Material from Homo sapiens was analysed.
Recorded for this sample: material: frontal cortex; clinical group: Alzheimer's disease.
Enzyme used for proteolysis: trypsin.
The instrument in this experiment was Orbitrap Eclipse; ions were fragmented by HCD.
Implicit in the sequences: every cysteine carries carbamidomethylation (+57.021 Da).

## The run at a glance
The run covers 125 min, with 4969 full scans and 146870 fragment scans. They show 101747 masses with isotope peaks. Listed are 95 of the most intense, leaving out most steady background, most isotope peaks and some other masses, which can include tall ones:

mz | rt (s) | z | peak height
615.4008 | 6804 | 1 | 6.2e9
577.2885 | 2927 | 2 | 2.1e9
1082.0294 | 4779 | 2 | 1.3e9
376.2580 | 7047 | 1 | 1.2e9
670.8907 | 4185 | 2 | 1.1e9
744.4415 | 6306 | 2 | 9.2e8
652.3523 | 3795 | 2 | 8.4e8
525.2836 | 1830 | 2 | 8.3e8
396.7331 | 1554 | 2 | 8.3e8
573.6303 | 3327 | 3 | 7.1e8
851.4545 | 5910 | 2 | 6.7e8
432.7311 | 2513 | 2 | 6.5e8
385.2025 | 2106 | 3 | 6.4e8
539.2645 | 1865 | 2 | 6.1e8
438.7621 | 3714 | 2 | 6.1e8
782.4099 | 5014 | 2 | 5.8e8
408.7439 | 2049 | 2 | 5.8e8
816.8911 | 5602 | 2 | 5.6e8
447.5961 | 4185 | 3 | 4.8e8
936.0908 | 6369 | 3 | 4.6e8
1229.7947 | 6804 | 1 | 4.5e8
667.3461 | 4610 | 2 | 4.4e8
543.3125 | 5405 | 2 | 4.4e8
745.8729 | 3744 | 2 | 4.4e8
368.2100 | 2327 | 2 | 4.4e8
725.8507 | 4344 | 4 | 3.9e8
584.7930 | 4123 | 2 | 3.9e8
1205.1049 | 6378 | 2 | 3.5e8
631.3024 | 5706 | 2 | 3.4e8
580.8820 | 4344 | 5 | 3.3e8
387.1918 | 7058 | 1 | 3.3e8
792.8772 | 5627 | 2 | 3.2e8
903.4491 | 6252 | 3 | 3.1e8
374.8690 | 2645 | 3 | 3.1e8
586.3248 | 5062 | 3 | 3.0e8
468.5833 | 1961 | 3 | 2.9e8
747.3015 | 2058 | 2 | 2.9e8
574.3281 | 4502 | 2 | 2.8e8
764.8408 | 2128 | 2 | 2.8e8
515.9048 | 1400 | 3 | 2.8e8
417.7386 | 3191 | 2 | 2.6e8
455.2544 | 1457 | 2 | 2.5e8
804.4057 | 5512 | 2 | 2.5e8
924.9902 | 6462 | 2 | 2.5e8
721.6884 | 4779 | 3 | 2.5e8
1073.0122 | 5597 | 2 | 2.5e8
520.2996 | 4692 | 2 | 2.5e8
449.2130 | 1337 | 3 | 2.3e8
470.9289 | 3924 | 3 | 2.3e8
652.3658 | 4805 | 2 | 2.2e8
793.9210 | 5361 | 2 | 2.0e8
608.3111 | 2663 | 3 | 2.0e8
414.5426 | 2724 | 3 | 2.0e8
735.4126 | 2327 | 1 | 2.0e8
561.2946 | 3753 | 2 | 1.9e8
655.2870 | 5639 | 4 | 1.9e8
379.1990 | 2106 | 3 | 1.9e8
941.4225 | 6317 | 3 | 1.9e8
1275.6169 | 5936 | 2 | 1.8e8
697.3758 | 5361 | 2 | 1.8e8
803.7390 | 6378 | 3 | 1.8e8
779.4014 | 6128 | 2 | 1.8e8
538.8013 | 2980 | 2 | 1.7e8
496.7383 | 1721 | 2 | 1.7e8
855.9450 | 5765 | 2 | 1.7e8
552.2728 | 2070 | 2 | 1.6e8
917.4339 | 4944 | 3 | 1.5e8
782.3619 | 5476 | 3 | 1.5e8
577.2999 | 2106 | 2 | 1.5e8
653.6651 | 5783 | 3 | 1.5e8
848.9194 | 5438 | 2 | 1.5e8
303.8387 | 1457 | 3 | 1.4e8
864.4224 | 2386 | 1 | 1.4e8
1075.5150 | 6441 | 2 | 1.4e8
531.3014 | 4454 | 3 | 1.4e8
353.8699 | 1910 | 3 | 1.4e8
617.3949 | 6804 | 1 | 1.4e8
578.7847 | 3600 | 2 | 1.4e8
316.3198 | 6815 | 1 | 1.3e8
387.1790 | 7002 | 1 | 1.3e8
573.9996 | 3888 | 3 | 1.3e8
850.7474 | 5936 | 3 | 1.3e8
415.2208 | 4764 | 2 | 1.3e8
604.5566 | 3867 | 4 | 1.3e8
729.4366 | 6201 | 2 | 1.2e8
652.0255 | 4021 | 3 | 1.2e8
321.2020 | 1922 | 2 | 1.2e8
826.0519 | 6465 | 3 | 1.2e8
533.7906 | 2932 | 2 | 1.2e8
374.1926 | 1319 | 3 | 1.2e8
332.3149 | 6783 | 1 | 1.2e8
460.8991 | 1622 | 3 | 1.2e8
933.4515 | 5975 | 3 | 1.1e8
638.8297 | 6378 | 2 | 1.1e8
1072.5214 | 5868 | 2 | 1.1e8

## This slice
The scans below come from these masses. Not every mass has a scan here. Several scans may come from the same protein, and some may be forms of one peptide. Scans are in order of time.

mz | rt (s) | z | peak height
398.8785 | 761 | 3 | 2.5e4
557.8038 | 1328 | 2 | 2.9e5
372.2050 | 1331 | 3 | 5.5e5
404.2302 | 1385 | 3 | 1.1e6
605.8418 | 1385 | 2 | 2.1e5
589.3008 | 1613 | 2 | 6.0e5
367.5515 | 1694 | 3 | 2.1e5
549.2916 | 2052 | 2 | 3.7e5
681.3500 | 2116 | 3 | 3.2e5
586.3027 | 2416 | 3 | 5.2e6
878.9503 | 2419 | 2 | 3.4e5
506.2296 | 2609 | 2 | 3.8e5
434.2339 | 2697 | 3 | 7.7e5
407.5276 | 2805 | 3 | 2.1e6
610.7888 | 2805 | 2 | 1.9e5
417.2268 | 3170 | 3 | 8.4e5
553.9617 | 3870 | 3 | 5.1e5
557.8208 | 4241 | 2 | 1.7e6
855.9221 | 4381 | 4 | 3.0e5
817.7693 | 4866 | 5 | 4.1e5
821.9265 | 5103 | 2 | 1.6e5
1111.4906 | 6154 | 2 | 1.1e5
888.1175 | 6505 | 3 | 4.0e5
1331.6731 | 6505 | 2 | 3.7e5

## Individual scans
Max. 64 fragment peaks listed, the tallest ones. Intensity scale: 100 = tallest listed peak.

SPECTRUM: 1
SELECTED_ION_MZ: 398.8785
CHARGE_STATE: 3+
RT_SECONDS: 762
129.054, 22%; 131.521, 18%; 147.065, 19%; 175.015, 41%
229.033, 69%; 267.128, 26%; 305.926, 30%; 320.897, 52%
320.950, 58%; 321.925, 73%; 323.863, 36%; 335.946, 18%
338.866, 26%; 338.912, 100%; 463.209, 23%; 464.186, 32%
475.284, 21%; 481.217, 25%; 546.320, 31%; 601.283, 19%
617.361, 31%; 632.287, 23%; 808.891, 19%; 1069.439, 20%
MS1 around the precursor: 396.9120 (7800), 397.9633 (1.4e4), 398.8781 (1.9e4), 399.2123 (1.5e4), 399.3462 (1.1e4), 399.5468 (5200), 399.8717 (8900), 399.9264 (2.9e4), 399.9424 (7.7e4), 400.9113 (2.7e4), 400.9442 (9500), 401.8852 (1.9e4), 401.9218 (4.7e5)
What each peak is: 463.209 b(5)-H2O; 464.186 b(5)-NH3; 475.284 y(4); 481.217 b(5); 546.320 y(5); 617.361 y(6); 632.287 b(7)-NH3
Match: QAHSGPAALQSK [strong]
From: Protein bassoon (BSN, Q9UPA5)

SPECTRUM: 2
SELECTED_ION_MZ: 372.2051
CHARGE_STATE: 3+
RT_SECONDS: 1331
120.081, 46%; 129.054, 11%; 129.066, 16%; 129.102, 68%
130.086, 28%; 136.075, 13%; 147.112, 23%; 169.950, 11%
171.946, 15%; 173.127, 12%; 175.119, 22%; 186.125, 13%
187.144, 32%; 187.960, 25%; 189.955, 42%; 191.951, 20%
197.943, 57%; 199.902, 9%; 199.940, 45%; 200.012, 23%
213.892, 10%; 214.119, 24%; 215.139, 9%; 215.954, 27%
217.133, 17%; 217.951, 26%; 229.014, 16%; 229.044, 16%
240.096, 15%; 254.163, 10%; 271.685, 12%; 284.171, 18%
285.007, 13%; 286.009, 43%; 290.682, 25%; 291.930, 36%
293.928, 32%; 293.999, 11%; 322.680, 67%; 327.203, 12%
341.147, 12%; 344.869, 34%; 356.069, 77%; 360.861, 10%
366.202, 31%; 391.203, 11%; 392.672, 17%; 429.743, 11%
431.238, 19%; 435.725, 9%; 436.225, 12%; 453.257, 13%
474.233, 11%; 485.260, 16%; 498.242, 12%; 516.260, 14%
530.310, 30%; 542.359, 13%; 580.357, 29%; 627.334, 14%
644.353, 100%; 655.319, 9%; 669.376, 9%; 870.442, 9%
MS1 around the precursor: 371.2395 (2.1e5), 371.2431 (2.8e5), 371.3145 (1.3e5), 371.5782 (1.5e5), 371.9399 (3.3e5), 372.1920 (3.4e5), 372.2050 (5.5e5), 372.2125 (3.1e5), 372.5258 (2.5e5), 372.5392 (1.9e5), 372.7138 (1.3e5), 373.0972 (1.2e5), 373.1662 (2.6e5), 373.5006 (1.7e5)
What each peak is: 129.102 y(1)-H2O; 130.086 y(1)-NH3; 147.112 y(1); 240.096 b(2)-NH3; 290.682 y(5)-CH4SO++; 322.680 y(5)++; 327.203 y(3)-CH4SO; 341.147 b(3)-NH3; 366.202 p-H2O+++; 391.203 y(3); 429.743 y(7)++; 485.260 y(8)-NH3++; 580.357 y(5)-CH4SO; 644.353 y(5)
Match: QQTLPRPM(ox)K [strong]
From: Protein bassoon (BSN, Q9UPA5)

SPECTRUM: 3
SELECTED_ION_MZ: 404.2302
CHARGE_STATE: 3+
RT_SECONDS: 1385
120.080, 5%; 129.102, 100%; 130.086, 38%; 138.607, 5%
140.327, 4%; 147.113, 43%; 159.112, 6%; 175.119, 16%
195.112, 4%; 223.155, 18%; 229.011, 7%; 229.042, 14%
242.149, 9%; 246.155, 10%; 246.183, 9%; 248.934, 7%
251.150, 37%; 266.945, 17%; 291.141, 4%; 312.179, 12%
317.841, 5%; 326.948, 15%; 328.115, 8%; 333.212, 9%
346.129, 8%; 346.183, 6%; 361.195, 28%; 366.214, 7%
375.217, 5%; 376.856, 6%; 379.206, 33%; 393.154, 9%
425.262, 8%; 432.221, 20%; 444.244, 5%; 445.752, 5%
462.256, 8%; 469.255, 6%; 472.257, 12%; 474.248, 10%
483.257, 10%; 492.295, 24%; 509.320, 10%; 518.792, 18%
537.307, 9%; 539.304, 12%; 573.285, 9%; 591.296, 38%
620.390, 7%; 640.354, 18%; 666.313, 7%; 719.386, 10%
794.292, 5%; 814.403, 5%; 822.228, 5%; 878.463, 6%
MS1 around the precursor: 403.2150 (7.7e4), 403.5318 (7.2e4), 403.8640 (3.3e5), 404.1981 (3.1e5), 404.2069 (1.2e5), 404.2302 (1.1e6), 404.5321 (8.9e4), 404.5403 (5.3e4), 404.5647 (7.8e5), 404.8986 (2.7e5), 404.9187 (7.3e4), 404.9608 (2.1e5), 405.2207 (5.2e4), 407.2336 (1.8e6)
What each peak is: 129.102 y(1)-H2O; 130.086 y(1)-NH3; 147.113 y(1); 223.155 a(2); 242.149 int. LQ; 246.183 y(2); 251.150 b(2); 333.212 y(3); 361.195 b(3)-H2O; 366.214 b(6)-H2O++; 375.217 b(6)++; 379.206 b(3); 444.244 y(4)-H2O; 462.256 y(4); 472.257 y(8)-NH3++; 474.248 b(8)-H2O++; 483.257 b(8)++; 492.295 b(4); 537.307 y(9)++; 573.285 y(5)-H2O; 591.296 y(5); 620.390 b(5); 719.386 y(6); 878.463 b(7)
Match: HLQLKEESVK [very strong]
From: Atlastin-1 (ATL1, Q8WXF7)

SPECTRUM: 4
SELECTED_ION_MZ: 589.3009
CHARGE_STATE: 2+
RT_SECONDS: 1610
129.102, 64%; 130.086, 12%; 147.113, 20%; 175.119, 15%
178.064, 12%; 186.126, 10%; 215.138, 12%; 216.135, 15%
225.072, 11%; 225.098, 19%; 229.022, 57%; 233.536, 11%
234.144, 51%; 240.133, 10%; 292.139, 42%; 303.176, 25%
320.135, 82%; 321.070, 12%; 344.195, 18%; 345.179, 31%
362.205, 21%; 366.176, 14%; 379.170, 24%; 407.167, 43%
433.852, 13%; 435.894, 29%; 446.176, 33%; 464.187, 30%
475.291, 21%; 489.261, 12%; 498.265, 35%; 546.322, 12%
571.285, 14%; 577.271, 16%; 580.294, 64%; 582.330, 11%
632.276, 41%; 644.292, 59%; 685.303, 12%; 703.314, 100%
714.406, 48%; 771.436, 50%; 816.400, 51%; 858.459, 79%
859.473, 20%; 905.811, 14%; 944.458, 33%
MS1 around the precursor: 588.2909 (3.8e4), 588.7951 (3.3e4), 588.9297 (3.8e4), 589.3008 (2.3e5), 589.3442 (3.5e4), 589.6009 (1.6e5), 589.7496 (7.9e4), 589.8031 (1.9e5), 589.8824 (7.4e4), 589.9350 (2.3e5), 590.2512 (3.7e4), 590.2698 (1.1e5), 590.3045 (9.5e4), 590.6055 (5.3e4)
Compared with scan 1, the neutral mass is about 17.03 Da lighter. The peaks in common include that scan's y(4) and y(5). Shifted by that mass: scan 1's b(5) to 464.187.
What each peak is: 129.102 y(1)-H2O; 130.086 y(1)-NH3; 147.113 y(1); 216.135 y(2)-H2O; 225.098 int. HS; 234.144 y(2); 240.133 int. PAA; 292.139 a(3); 320.135 b(3); 344.195 y(3)-H2O; 345.179 y(3)-NH3; 362.205 y(3); 379.170 a(4); 407.167 b(4); 446.176 b(5)-H2O; 464.187 b(5); 475.291 y(4); 489.261 y(10)-H2O++; 498.265 y(10)++; 546.322 y(5); 580.294 p-H2O++; 632.276 b(7); 685.303 b(8)-H2O; 703.314 b(8); 714.406 y(7); 771.436 y(8); 816.400 b(9); 858.459 y(9); 944.458 b(10)
Match: (pyro)-QAHSGPAALQSK [very strong]
From: Protein bassoon (BSN, Q9UPA5)

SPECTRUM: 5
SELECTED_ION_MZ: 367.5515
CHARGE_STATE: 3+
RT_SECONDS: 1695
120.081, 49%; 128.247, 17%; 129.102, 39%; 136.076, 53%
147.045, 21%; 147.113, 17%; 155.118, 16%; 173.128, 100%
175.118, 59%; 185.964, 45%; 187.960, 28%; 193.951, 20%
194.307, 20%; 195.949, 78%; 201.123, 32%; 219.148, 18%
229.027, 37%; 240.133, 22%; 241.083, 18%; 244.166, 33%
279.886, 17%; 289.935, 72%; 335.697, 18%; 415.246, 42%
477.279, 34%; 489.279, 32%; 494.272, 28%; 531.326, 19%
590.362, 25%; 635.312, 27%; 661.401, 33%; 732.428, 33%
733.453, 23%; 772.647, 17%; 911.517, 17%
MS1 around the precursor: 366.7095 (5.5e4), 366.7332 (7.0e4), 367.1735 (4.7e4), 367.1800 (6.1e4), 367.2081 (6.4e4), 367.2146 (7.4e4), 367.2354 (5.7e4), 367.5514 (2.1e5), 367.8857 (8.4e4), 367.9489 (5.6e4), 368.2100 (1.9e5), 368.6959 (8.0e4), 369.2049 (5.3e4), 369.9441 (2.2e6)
What each peak is: 173.128 a(2); 175.118 y(1); 201.123 b(2); 240.133 int. APA; 244.166 a(3); 415.246 y(8)++; 477.279 y(4); 590.362 y(5); 661.401 y(6); 732.428 y(7)
Match: SLAPAAISSKR [very strong]
From: Protein bassoon (BSN, Q9UPA5)

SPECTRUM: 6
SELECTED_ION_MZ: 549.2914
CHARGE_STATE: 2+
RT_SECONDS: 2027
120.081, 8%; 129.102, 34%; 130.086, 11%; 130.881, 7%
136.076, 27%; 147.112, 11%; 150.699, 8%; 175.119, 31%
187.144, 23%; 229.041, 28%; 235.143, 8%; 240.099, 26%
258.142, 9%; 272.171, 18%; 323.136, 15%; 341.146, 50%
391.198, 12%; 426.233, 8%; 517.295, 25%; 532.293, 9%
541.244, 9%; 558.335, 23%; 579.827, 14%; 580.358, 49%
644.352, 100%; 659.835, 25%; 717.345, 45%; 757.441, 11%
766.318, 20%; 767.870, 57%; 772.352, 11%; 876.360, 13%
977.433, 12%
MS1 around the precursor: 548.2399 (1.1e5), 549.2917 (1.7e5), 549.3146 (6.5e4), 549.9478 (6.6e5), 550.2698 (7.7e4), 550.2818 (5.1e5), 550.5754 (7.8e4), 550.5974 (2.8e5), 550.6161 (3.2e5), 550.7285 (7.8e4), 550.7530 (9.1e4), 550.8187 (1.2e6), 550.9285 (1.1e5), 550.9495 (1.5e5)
Compared with scan 2, the neutral mass is about 17.03 Da lighter. The peaks in common include scan 2's y(1), y(3) and y(5).
What each peak is: 129.102 y(1)-H2O; 130.086 y(1)-NH3; 147.112 y(1); 240.099 b(2); 323.136 b(3)-H2O; 341.146 b(3); 391.198 y(3); 517.295 p-CH4SO++; 580.358 y(5)-CH4SO; 644.352 y(5); 757.441 y(6)
Match: (pyro)-QQTLPRPM(ox)K [very strong]
From: Protein bassoon (BSN, Q9UPA5)

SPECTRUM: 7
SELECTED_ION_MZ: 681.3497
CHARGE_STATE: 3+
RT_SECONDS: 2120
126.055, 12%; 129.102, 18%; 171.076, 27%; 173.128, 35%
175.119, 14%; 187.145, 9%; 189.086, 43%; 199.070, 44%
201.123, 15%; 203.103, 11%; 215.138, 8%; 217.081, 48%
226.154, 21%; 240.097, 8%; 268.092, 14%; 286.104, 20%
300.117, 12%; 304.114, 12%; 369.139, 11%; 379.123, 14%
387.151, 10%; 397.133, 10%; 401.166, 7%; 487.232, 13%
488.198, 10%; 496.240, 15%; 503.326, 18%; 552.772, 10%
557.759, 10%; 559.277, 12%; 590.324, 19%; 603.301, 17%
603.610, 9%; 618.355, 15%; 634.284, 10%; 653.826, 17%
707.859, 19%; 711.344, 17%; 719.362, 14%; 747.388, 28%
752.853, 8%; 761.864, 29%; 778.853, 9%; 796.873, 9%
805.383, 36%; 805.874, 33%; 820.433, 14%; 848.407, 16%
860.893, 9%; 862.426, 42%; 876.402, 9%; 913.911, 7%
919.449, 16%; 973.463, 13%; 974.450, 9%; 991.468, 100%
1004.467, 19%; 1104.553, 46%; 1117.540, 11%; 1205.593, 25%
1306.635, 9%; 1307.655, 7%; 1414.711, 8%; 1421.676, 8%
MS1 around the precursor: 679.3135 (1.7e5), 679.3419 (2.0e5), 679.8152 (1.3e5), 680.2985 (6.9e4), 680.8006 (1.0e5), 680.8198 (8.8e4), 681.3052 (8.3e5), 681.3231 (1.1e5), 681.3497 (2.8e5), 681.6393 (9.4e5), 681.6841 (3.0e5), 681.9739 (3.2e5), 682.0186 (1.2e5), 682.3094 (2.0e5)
What each peak is: 173.128 a(2); 175.119 y(1); 201.123 b(2); 300.117 int. SDP; 559.277 y(10)++; 590.324 y(5); 653.826 b(13)-NH3++; 707.859 y(13)++; 719.362 y(6); 761.864 b(15)-NH3++; 820.433 y(15)++; 848.407 y(7); 919.449 y(8); 1117.540 y(10); 1414.711 y(13)
Match: SLSDPKPLSPTAEESAKER [very strong]
From: Protein bassoon (BSN, Q9UPA5)

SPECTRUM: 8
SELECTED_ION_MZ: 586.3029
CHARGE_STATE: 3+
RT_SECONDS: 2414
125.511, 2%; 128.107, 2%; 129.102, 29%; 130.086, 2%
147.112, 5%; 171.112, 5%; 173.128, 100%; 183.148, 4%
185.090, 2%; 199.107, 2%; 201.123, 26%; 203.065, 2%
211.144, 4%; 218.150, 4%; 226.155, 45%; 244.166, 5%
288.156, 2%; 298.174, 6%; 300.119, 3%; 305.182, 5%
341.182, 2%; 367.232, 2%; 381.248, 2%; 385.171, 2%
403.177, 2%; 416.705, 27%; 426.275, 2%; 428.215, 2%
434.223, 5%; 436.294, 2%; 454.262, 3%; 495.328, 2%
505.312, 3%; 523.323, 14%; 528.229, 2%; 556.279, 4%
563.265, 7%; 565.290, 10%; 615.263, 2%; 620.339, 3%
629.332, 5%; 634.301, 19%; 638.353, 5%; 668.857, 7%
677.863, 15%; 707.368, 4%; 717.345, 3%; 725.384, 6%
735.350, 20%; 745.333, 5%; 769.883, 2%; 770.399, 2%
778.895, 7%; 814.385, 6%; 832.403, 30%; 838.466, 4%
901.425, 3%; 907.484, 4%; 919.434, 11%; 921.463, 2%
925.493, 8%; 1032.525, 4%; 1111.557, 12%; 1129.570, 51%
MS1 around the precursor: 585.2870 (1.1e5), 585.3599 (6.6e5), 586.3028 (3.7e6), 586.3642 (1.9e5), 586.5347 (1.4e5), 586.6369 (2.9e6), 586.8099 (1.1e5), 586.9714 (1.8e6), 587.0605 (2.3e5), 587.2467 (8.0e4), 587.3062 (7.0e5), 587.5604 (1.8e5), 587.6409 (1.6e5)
Relative to scan 7, this peptide measures about 285.14 Da lighter. Shared peaks include that scan's b(2). Moved by the same mass: scan 7's y(5) to 305.182 (y(3) here), y(6) to 434.223 (y(4) here), y(7) to 563.265 (y(5) here), y(8) to 634.301 (y(6) here), y(10) to 832.403 (y(8) here).
What each peak is: 129.102 y(1)-H2O; 130.086 y(1)-NH3; 147.112 y(1); 171.112 int. PT-CO; 173.128 a(2); 183.148 int. PL-CO; 185.090 int. SP; 199.107 int. PT; 201.123 b(2); 203.065 int. SD; 211.144 int. PL; 218.150 y(2); 226.155 int. PK; 288.156 b(3); 298.174 int. PLS; 300.119 int. SDP; 305.182 y(3); 341.182 int. DPK; 385.171 b(4)-H2O; 403.177 b(4); 416.705 y(8)++; 428.215 int. SDPK; 434.223 y(4); 436.294 int. PKPL; 523.323 int. PKPLS; 528.229 int. PTAEE; 556.279 y(11)-H2O++; 563.265 y(5); 565.290 y(11)++; 615.263 int. PTAEES; 620.339 y(12)-H2O++; 629.332 y(12)++; 634.301 y(6); 668.857 y(13)-H2O++; 677.863 y(13)++; 707.368 b(7)-H2O; 717.345 y(7)-H2O; 725.384 b(7); 735.350 y(7); 769.883 y(15)-H2O++; 778.895 y(15)++; 814.385 y(8)-H2O; 832.403 y(8); 838.466 b(8); 901.425 y(9)-H2O; 907.484 b(9)-H2O; 919.434 y(9); 925.493 b(9); 1032.525 y(10); 1111.557 y(11)-H2O; 1129.570 y(11)
Match: SLSDPKPLSPTAEESAK [very strong]
From: Protein bassoon (BSN, Q9UPA5)

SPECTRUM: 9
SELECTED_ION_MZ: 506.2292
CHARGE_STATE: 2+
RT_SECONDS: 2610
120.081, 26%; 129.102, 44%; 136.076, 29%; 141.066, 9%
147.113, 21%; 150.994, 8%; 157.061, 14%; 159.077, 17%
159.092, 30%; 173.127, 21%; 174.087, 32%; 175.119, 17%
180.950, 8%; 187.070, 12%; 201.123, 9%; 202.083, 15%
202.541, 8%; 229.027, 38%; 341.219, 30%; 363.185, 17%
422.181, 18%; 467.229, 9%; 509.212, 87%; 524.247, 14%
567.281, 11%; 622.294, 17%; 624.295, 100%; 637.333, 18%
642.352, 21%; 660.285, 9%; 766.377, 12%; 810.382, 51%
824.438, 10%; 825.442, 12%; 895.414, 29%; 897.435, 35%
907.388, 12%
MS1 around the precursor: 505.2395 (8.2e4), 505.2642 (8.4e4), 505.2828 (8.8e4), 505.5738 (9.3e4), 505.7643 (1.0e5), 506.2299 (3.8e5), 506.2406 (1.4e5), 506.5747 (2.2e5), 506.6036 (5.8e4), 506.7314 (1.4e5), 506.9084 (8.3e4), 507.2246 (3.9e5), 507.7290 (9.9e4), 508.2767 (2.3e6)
What each peak is: 120.081 F immonium; 129.102 y(1)-H2O; 147.113 y(1); 159.092 W immonium; 174.087 a(2); 202.083 b(2); 363.185 y(3); 567.281 y(5); 624.295 y(6); 810.382 y(7)
Match: NSWGGFSEK [very strong]
From: Atlastin-1 (ATL1, Q8WXF7)
Likely also present: LTDHGLEEISSCR [z=3] - 175.119 y(1); 422.181 y(3); 467.229 b(4); 509.212 y(4); 524.247 b(5); 622.294 y(5); 637.333 b(6); 766.377 b(7); 895.414 b(8)

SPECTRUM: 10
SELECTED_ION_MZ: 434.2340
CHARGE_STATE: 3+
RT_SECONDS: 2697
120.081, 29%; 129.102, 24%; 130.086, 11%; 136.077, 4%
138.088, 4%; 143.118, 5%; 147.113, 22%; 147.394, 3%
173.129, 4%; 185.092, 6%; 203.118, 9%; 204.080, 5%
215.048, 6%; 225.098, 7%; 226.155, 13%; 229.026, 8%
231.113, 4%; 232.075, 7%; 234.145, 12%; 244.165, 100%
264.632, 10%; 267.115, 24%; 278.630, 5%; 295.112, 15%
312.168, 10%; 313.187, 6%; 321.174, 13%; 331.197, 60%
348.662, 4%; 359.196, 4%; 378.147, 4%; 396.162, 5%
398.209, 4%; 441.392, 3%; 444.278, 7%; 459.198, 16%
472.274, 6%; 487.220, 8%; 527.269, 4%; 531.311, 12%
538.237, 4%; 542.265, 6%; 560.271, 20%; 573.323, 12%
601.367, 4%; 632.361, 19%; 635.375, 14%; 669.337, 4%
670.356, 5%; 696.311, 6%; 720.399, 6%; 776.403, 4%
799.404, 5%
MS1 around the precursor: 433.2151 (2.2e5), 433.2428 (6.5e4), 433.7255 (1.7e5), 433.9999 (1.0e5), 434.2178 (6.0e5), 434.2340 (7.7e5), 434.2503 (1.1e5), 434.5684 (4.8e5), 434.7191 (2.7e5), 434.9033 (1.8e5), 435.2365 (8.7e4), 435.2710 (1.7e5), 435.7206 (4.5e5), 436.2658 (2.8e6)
What each peak is: 120.081 F immonium; 129.102 y(1)-H2O; 130.086 y(1)-NH3; 147.113 y(1); 234.145 y(2); 278.630 b(5)++; 313.187 y(3)-H2O; 331.197 y(3); 444.278 y(4); 459.198 b(4); 531.311 y(5); 538.237 b(5)-H2O; 632.361 y(6); 669.337 b(6)
Match: FSHSPLTSLPSK [very strong]
From: Potassium voltage-gated channel subfamily B member 1 (KCNB1, Q14721)

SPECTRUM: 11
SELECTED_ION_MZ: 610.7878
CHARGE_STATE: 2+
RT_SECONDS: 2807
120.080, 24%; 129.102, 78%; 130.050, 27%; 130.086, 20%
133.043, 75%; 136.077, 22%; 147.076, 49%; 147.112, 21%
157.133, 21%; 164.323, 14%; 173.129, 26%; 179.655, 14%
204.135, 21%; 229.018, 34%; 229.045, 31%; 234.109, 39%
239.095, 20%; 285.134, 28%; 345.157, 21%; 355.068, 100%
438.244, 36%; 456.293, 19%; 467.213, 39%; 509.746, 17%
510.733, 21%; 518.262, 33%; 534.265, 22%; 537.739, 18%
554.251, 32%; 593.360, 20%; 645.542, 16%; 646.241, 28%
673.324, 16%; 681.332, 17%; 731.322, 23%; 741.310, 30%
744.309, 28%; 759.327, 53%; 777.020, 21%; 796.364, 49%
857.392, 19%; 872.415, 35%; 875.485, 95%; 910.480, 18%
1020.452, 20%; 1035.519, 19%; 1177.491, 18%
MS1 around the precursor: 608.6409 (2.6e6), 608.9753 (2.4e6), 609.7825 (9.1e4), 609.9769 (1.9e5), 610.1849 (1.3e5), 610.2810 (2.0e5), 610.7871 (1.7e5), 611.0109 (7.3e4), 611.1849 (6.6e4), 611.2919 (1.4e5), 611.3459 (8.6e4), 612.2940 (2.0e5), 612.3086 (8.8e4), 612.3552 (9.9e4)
What each peak is: 120.080 F immonium; 129.102 y(1)-H2O; 130.086 y(1)-NH3; 147.112 y(1); 173.129 a(2); 204.135 y(2); 467.213 y(8)++; 510.733 y(9)++; 534.265 y(5); 537.739 b(10)++; 554.251 y(10)++; 681.332 y(6); 796.364 y(7); 1020.452 y(9)
Match: LSSHDFSGWGK [very strong]
From: Protein bassoon (BSN, Q9UPA5)

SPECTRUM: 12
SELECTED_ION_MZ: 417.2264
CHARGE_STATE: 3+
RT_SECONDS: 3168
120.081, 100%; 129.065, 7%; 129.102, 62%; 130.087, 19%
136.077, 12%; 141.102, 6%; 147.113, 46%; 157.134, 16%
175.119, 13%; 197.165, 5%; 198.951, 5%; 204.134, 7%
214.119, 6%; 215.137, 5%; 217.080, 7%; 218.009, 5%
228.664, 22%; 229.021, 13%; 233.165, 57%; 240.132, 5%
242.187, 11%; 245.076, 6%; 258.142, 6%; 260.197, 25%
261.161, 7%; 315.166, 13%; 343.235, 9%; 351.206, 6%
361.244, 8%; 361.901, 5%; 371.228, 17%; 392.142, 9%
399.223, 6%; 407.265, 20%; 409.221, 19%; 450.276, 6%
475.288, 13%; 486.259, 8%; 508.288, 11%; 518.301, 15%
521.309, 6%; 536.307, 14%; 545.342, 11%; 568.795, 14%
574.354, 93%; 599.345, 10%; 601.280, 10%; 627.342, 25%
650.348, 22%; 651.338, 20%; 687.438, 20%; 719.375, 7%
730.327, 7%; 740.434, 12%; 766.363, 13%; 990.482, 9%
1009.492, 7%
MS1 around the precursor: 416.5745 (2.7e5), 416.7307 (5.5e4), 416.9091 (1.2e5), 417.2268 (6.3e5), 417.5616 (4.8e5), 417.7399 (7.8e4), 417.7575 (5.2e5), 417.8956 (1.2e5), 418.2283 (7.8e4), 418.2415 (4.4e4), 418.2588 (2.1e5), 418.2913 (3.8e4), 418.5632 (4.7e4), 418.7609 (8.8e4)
What each peak is: 120.081 F immonium; 129.102 y(1)-H2O; 130.087 y(1)-NH3; 147.113 y(1); 204.134 y(3)++; 242.187 b(2); 260.197 y(2); 343.235 a(3); 371.228 b(3); 392.142 int. DEF; 407.265 y(3); 486.259 int. KEID; 518.301 y(4)-H2O; 536.307 y(4); 568.795 y(9)++; 599.345 b(5); 651.338 y(5); 766.363 y(6); 990.482 b(8)
Match: LKEIDDEFIK [very strong]
From: Atlastin-1 (ATL1, Q8WXF7)
Likely also present: VRELELVYAR [z=3] - 175.119 y(1); 409.221 y(3); 508.288 y(4); 627.342 b(5); 740.434 b(6)

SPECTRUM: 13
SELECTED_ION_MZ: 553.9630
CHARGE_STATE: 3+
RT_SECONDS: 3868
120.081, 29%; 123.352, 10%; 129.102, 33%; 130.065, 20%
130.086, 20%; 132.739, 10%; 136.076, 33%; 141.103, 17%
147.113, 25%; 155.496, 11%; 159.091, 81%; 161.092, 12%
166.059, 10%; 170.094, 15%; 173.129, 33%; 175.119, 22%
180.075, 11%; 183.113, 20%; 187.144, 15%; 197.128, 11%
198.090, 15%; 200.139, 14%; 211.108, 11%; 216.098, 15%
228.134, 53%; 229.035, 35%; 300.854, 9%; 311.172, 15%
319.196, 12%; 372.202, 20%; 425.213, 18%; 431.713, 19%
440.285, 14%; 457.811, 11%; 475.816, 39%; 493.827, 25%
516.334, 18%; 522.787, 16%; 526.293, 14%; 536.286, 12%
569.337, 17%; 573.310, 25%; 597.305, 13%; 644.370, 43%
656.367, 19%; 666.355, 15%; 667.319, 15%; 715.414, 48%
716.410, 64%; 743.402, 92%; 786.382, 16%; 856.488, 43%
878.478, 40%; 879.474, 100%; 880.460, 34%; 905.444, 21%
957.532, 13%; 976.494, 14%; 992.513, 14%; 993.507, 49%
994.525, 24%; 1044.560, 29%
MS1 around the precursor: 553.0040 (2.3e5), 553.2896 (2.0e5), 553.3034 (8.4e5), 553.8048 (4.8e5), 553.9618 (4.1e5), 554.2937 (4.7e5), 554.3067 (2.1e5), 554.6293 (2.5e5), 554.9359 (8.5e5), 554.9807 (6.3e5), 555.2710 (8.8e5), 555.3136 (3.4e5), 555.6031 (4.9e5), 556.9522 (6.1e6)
What each peak is: 129.102 y(1)-H2O; 130.086 y(1)-NH3; 147.113 y(1); 159.091 W immonium; 198.090 b(2)-H2O; 216.098 b(2); 311.172 b(3)-H2O; 319.196 y(3); 372.202 y(7)++; 425.213 int. ISSH; 522.787 y(10)++; 569.337 y(5); 573.310 y(11)++; 656.367 y(6); 666.355 y(12)++; 743.402 y(7); 786.382 b(7)-H2O; 856.488 y(8); 957.532 y(9); 1044.560 y(10)
Match: QSIWTSTISSHLATK [very strong]
From: Dihydropteridine reductase (QDPR, P09417)

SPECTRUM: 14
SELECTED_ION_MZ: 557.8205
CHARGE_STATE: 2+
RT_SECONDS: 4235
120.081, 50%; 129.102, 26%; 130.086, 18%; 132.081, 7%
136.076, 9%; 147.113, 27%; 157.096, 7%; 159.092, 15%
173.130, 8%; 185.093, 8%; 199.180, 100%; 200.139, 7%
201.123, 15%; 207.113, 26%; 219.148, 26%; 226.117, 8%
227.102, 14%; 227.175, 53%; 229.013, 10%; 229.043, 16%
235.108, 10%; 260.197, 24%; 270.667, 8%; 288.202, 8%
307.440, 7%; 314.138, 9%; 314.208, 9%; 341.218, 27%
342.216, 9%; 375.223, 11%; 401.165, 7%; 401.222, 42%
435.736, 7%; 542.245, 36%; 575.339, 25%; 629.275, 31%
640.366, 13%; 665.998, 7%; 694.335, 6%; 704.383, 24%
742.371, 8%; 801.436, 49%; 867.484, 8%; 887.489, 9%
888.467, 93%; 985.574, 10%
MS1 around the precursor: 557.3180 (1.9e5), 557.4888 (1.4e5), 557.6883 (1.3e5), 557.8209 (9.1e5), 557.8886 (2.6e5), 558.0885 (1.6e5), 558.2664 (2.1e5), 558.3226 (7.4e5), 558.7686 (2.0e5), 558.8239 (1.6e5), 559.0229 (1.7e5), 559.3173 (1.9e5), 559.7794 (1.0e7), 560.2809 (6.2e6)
What each peak is: 129.102 y(1)-H2O; 130.086 y(1)-NH3; 147.113 y(1); 157.096 int. SP-CO; 173.130 int. LS-CO; 185.093 int. SP; 199.180 a(2); 201.123 int. LS; 227.102 int. PE; 227.175 b(2); 260.197 y(2); 314.208 b(3); 375.223 y(3); 401.165 int. SPES; 401.222 y(7)++; 435.736 y(8)-H2O++; 542.245 int. PESLD; 575.339 y(5); 704.383 y(6); 801.436 y(7); 888.467 y(8)
Match: LLSPESLDIK [very strong]
From: Atlastin-1 (ATL1, Q8WXF7)

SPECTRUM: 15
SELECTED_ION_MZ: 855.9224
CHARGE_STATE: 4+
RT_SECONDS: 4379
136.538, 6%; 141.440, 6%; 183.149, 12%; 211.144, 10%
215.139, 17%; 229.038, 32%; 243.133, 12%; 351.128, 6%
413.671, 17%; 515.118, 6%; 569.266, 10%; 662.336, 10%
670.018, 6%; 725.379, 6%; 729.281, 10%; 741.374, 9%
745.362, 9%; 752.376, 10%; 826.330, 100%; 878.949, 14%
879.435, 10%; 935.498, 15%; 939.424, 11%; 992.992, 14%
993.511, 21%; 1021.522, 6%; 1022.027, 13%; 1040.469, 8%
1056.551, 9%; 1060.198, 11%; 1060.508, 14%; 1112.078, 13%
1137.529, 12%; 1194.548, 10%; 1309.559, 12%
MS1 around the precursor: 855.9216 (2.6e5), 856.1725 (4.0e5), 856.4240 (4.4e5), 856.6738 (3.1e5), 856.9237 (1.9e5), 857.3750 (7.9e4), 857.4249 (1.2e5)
What each peak is: 183.149 int. PL-CO; 211.144 int. PL; 215.139 a(2); 243.133 b(2); 413.671 y(6)++; 569.266 y(9)++; 729.281 y(5); 826.330 y(6); 939.424 y(7); 1040.469 y(8); 1056.551 b(22)++; 1060.198 y(31)+++; 1137.529 y(9); 1194.548 y(10); 1309.559 y(11)
Match: LEPLGPGSSGRPGKEPGEPGVLDGPTLPCCYAR [strong]
From: Protein bassoon (BSN, Q9UPA5)

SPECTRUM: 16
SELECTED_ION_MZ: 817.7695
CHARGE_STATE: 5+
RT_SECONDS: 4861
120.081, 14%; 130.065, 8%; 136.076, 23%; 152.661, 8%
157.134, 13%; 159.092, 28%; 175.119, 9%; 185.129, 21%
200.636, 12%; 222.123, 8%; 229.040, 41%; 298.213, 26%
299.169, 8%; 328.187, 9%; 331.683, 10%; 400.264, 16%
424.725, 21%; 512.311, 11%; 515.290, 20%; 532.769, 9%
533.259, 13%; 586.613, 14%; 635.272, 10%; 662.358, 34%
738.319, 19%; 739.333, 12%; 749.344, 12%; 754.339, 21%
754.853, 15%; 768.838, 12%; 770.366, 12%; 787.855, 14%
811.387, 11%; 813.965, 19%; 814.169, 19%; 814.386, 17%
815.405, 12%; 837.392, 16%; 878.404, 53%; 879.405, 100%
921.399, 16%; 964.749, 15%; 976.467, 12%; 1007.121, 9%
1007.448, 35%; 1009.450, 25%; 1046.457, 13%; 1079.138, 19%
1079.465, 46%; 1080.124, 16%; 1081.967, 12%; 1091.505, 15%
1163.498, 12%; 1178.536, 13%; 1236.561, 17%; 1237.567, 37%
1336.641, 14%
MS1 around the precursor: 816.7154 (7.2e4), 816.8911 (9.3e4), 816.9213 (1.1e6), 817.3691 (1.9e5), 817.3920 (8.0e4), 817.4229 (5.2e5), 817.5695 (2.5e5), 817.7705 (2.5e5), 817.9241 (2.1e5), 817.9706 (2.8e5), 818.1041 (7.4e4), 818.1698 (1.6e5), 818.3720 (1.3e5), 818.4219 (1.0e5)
What each peak is: 120.081 F immonium; 136.076 Y immonium; 159.092 W immonium; 175.119 y(1); 200.636 y(3)++; 299.169 int. LGQ; 331.683 y(5)++; 400.264 y(3); 424.725 y(6)++; 515.290 y(4); 532.769 y(8)++; 586.613 y(14)+++; 635.272 b(5); 662.358 y(5); 738.319 b(12)++; 754.339 y(12)++; 787.855 b(13)++; 813.965 p-NH3^5; 814.169 p-NH3^5 13C; 837.392 b(14)++; 878.404 b(23)+++; 879.405 y(14)++; 976.467 b(8); 1007.121 b(26)+++; 1007.448 b(26)+++ 13C; 1046.457 b(18)++; 1079.138 b(28)+++; 1079.465 b(28)+++ 13C; 1081.967 b(19)++; 1091.505 b(9); 1163.498 b(20)++; 1178.536 b(10)
Match: REEGYILDDSHCVVSDSEAYHLGQEETDWFDKPR picked at isotope +2 [very strong]
From: Protein bassoon (BSN, Q9UPA5)

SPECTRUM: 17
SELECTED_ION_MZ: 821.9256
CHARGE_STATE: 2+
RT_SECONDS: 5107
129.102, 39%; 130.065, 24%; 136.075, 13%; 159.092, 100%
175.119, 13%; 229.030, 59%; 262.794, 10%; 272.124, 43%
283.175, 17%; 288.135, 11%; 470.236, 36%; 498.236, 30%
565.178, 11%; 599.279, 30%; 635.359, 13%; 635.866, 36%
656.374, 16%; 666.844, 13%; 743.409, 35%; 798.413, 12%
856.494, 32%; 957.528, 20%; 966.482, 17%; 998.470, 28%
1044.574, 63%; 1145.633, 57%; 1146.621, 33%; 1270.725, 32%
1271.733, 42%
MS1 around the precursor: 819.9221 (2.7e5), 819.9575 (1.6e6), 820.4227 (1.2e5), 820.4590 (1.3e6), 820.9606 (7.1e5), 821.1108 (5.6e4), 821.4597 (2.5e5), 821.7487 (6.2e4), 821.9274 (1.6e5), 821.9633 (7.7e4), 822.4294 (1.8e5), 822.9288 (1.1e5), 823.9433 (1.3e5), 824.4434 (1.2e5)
Relative to scan 13, this peptide measures about 17.03 Da lighter. Recurring here: scan 13's y(6), y(7), y(8) and y(10).
What each peak is: 129.102 y(1)-H2O; 159.092 W immonium; 288.135 int. WT; 498.236 b(4); 599.279 b(5); 656.374 y(6); 743.409 y(7); 856.494 y(8); 1044.574 y(10); 1145.633 y(11)
Match: (pyro)-QSIWTSTISSHLATK [strong]
From: Dihydropteridine reductase (QDPR, P09417)

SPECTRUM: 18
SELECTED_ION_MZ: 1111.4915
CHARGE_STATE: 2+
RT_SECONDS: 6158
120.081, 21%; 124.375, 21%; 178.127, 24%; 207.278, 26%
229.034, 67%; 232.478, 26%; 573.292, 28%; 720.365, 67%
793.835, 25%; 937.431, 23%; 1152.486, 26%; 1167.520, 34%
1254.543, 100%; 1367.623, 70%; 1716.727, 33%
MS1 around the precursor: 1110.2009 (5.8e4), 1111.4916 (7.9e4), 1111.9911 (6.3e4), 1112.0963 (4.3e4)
What each peak is: 120.081 F immonium; 573.292 y(5); 720.365 y(6); 1167.520 y(10); 1254.543 y(11); 1367.623 y(12); 1716.727 y(15)
Match: SMSSIDSFISCATDFPEATR [strong]
From: Potassium voltage-gated channel subfamily B member 1 (KCNB1, Q14721)

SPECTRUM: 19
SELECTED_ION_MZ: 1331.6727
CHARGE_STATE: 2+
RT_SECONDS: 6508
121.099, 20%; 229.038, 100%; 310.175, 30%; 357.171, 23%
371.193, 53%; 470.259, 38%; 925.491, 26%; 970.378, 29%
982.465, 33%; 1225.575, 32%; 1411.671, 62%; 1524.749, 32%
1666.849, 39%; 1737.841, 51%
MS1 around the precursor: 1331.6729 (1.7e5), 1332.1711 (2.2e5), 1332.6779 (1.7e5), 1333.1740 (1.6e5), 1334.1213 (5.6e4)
What each peak is: 310.175 y(2); 371.193 b(4); 470.259 b(5); 925.491 b(9); 982.465 y(9); 1225.575 y(11); 1411.671 y(12); 1524.749 y(13); 1737.841 y(16)
Match: ELGAVIDQVAAALWDQGSTNEALYK [strong]
From: Atlastin-1 (ATL1, Q8WXF7)

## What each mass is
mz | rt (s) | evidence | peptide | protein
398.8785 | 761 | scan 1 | QAHSGPAALQSK | BSN
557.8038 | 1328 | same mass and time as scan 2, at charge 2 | QQTLPRPM(ox)K | BSN
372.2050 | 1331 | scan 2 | QQTLPRPM(ox)K | BSN
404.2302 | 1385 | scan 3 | HLQLKEESVK | ATL1
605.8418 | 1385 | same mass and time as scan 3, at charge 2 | HLQLKEESVK | ATL1
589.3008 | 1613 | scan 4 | (pyro)-QAHSGPAALQSK | BSN
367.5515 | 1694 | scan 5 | SLAPAAISSKR | BSN
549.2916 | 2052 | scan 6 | (pyro)-QQTLPRPM(ox)K | BSN
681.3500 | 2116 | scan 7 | SLSDPKPLSPTAEESAKER | BSN
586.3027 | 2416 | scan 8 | SLSDPKPLSPTAEESAK | BSN
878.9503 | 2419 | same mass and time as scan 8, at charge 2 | SLSDPKPLSPTAEESAK | BSN
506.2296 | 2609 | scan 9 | NSWGGFSEK | ATL1
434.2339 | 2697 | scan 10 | FSHSPLTSLPSK | KCNB1
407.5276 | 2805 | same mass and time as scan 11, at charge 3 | LSSHDFSGWGK | BSN
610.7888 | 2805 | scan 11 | LSSHDFSGWGK | BSN
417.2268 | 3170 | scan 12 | LKEIDDEFIK | ATL1
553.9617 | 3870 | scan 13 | QSIWTSTISSHLATK | QDPR
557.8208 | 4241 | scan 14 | LLSPESLDIK | ATL1
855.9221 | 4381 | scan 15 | LEPLGPGSSGRPGKEPGEPGVLDGPTLPCCYAR | BSN
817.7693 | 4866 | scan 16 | REEGYILDDSHCVVSDSEAYHLGQEETDWFDKPR picked at isotope +2 | BSN
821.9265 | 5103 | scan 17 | (pyro)-QSIWTSTISSHLATK | QDPR
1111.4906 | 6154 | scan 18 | SMSSIDSFISCATDFPEATR | KCNB1
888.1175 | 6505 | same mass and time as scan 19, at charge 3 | ELGAVIDQVAAALWDQGSTNEALYK | ATL1
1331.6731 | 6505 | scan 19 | ELGAVIDQVAAALWDQGSTNEALYK | ATL1

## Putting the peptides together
- Scans 1, 2, 4, 5, 6, 7, 8, 11, 15 and 16: 8 peptides of Protein bassoon (BSN, Q9UPA5). These scans cover residues 2836-2844, 2849-2867, 3254-3286, 3347-3357, 3454-3464, 3555-3588 and 3727-3738 of its 3926 residues.
- Scans 3, 9, 12, 14 and 19: 5 peptides of Atlastin-1 (ATL1, Q8WXF7). These scans cover residues 9-17, 286-295, 304-313, 391-400 and 502-526 of its 558 residues.
- Scans 10 and 18: 2 peptides of Potassium voltage-gated channel subfamily B member 1 (KCNB1, Q14721). These scans cover residues 584-615 of its 858 residues.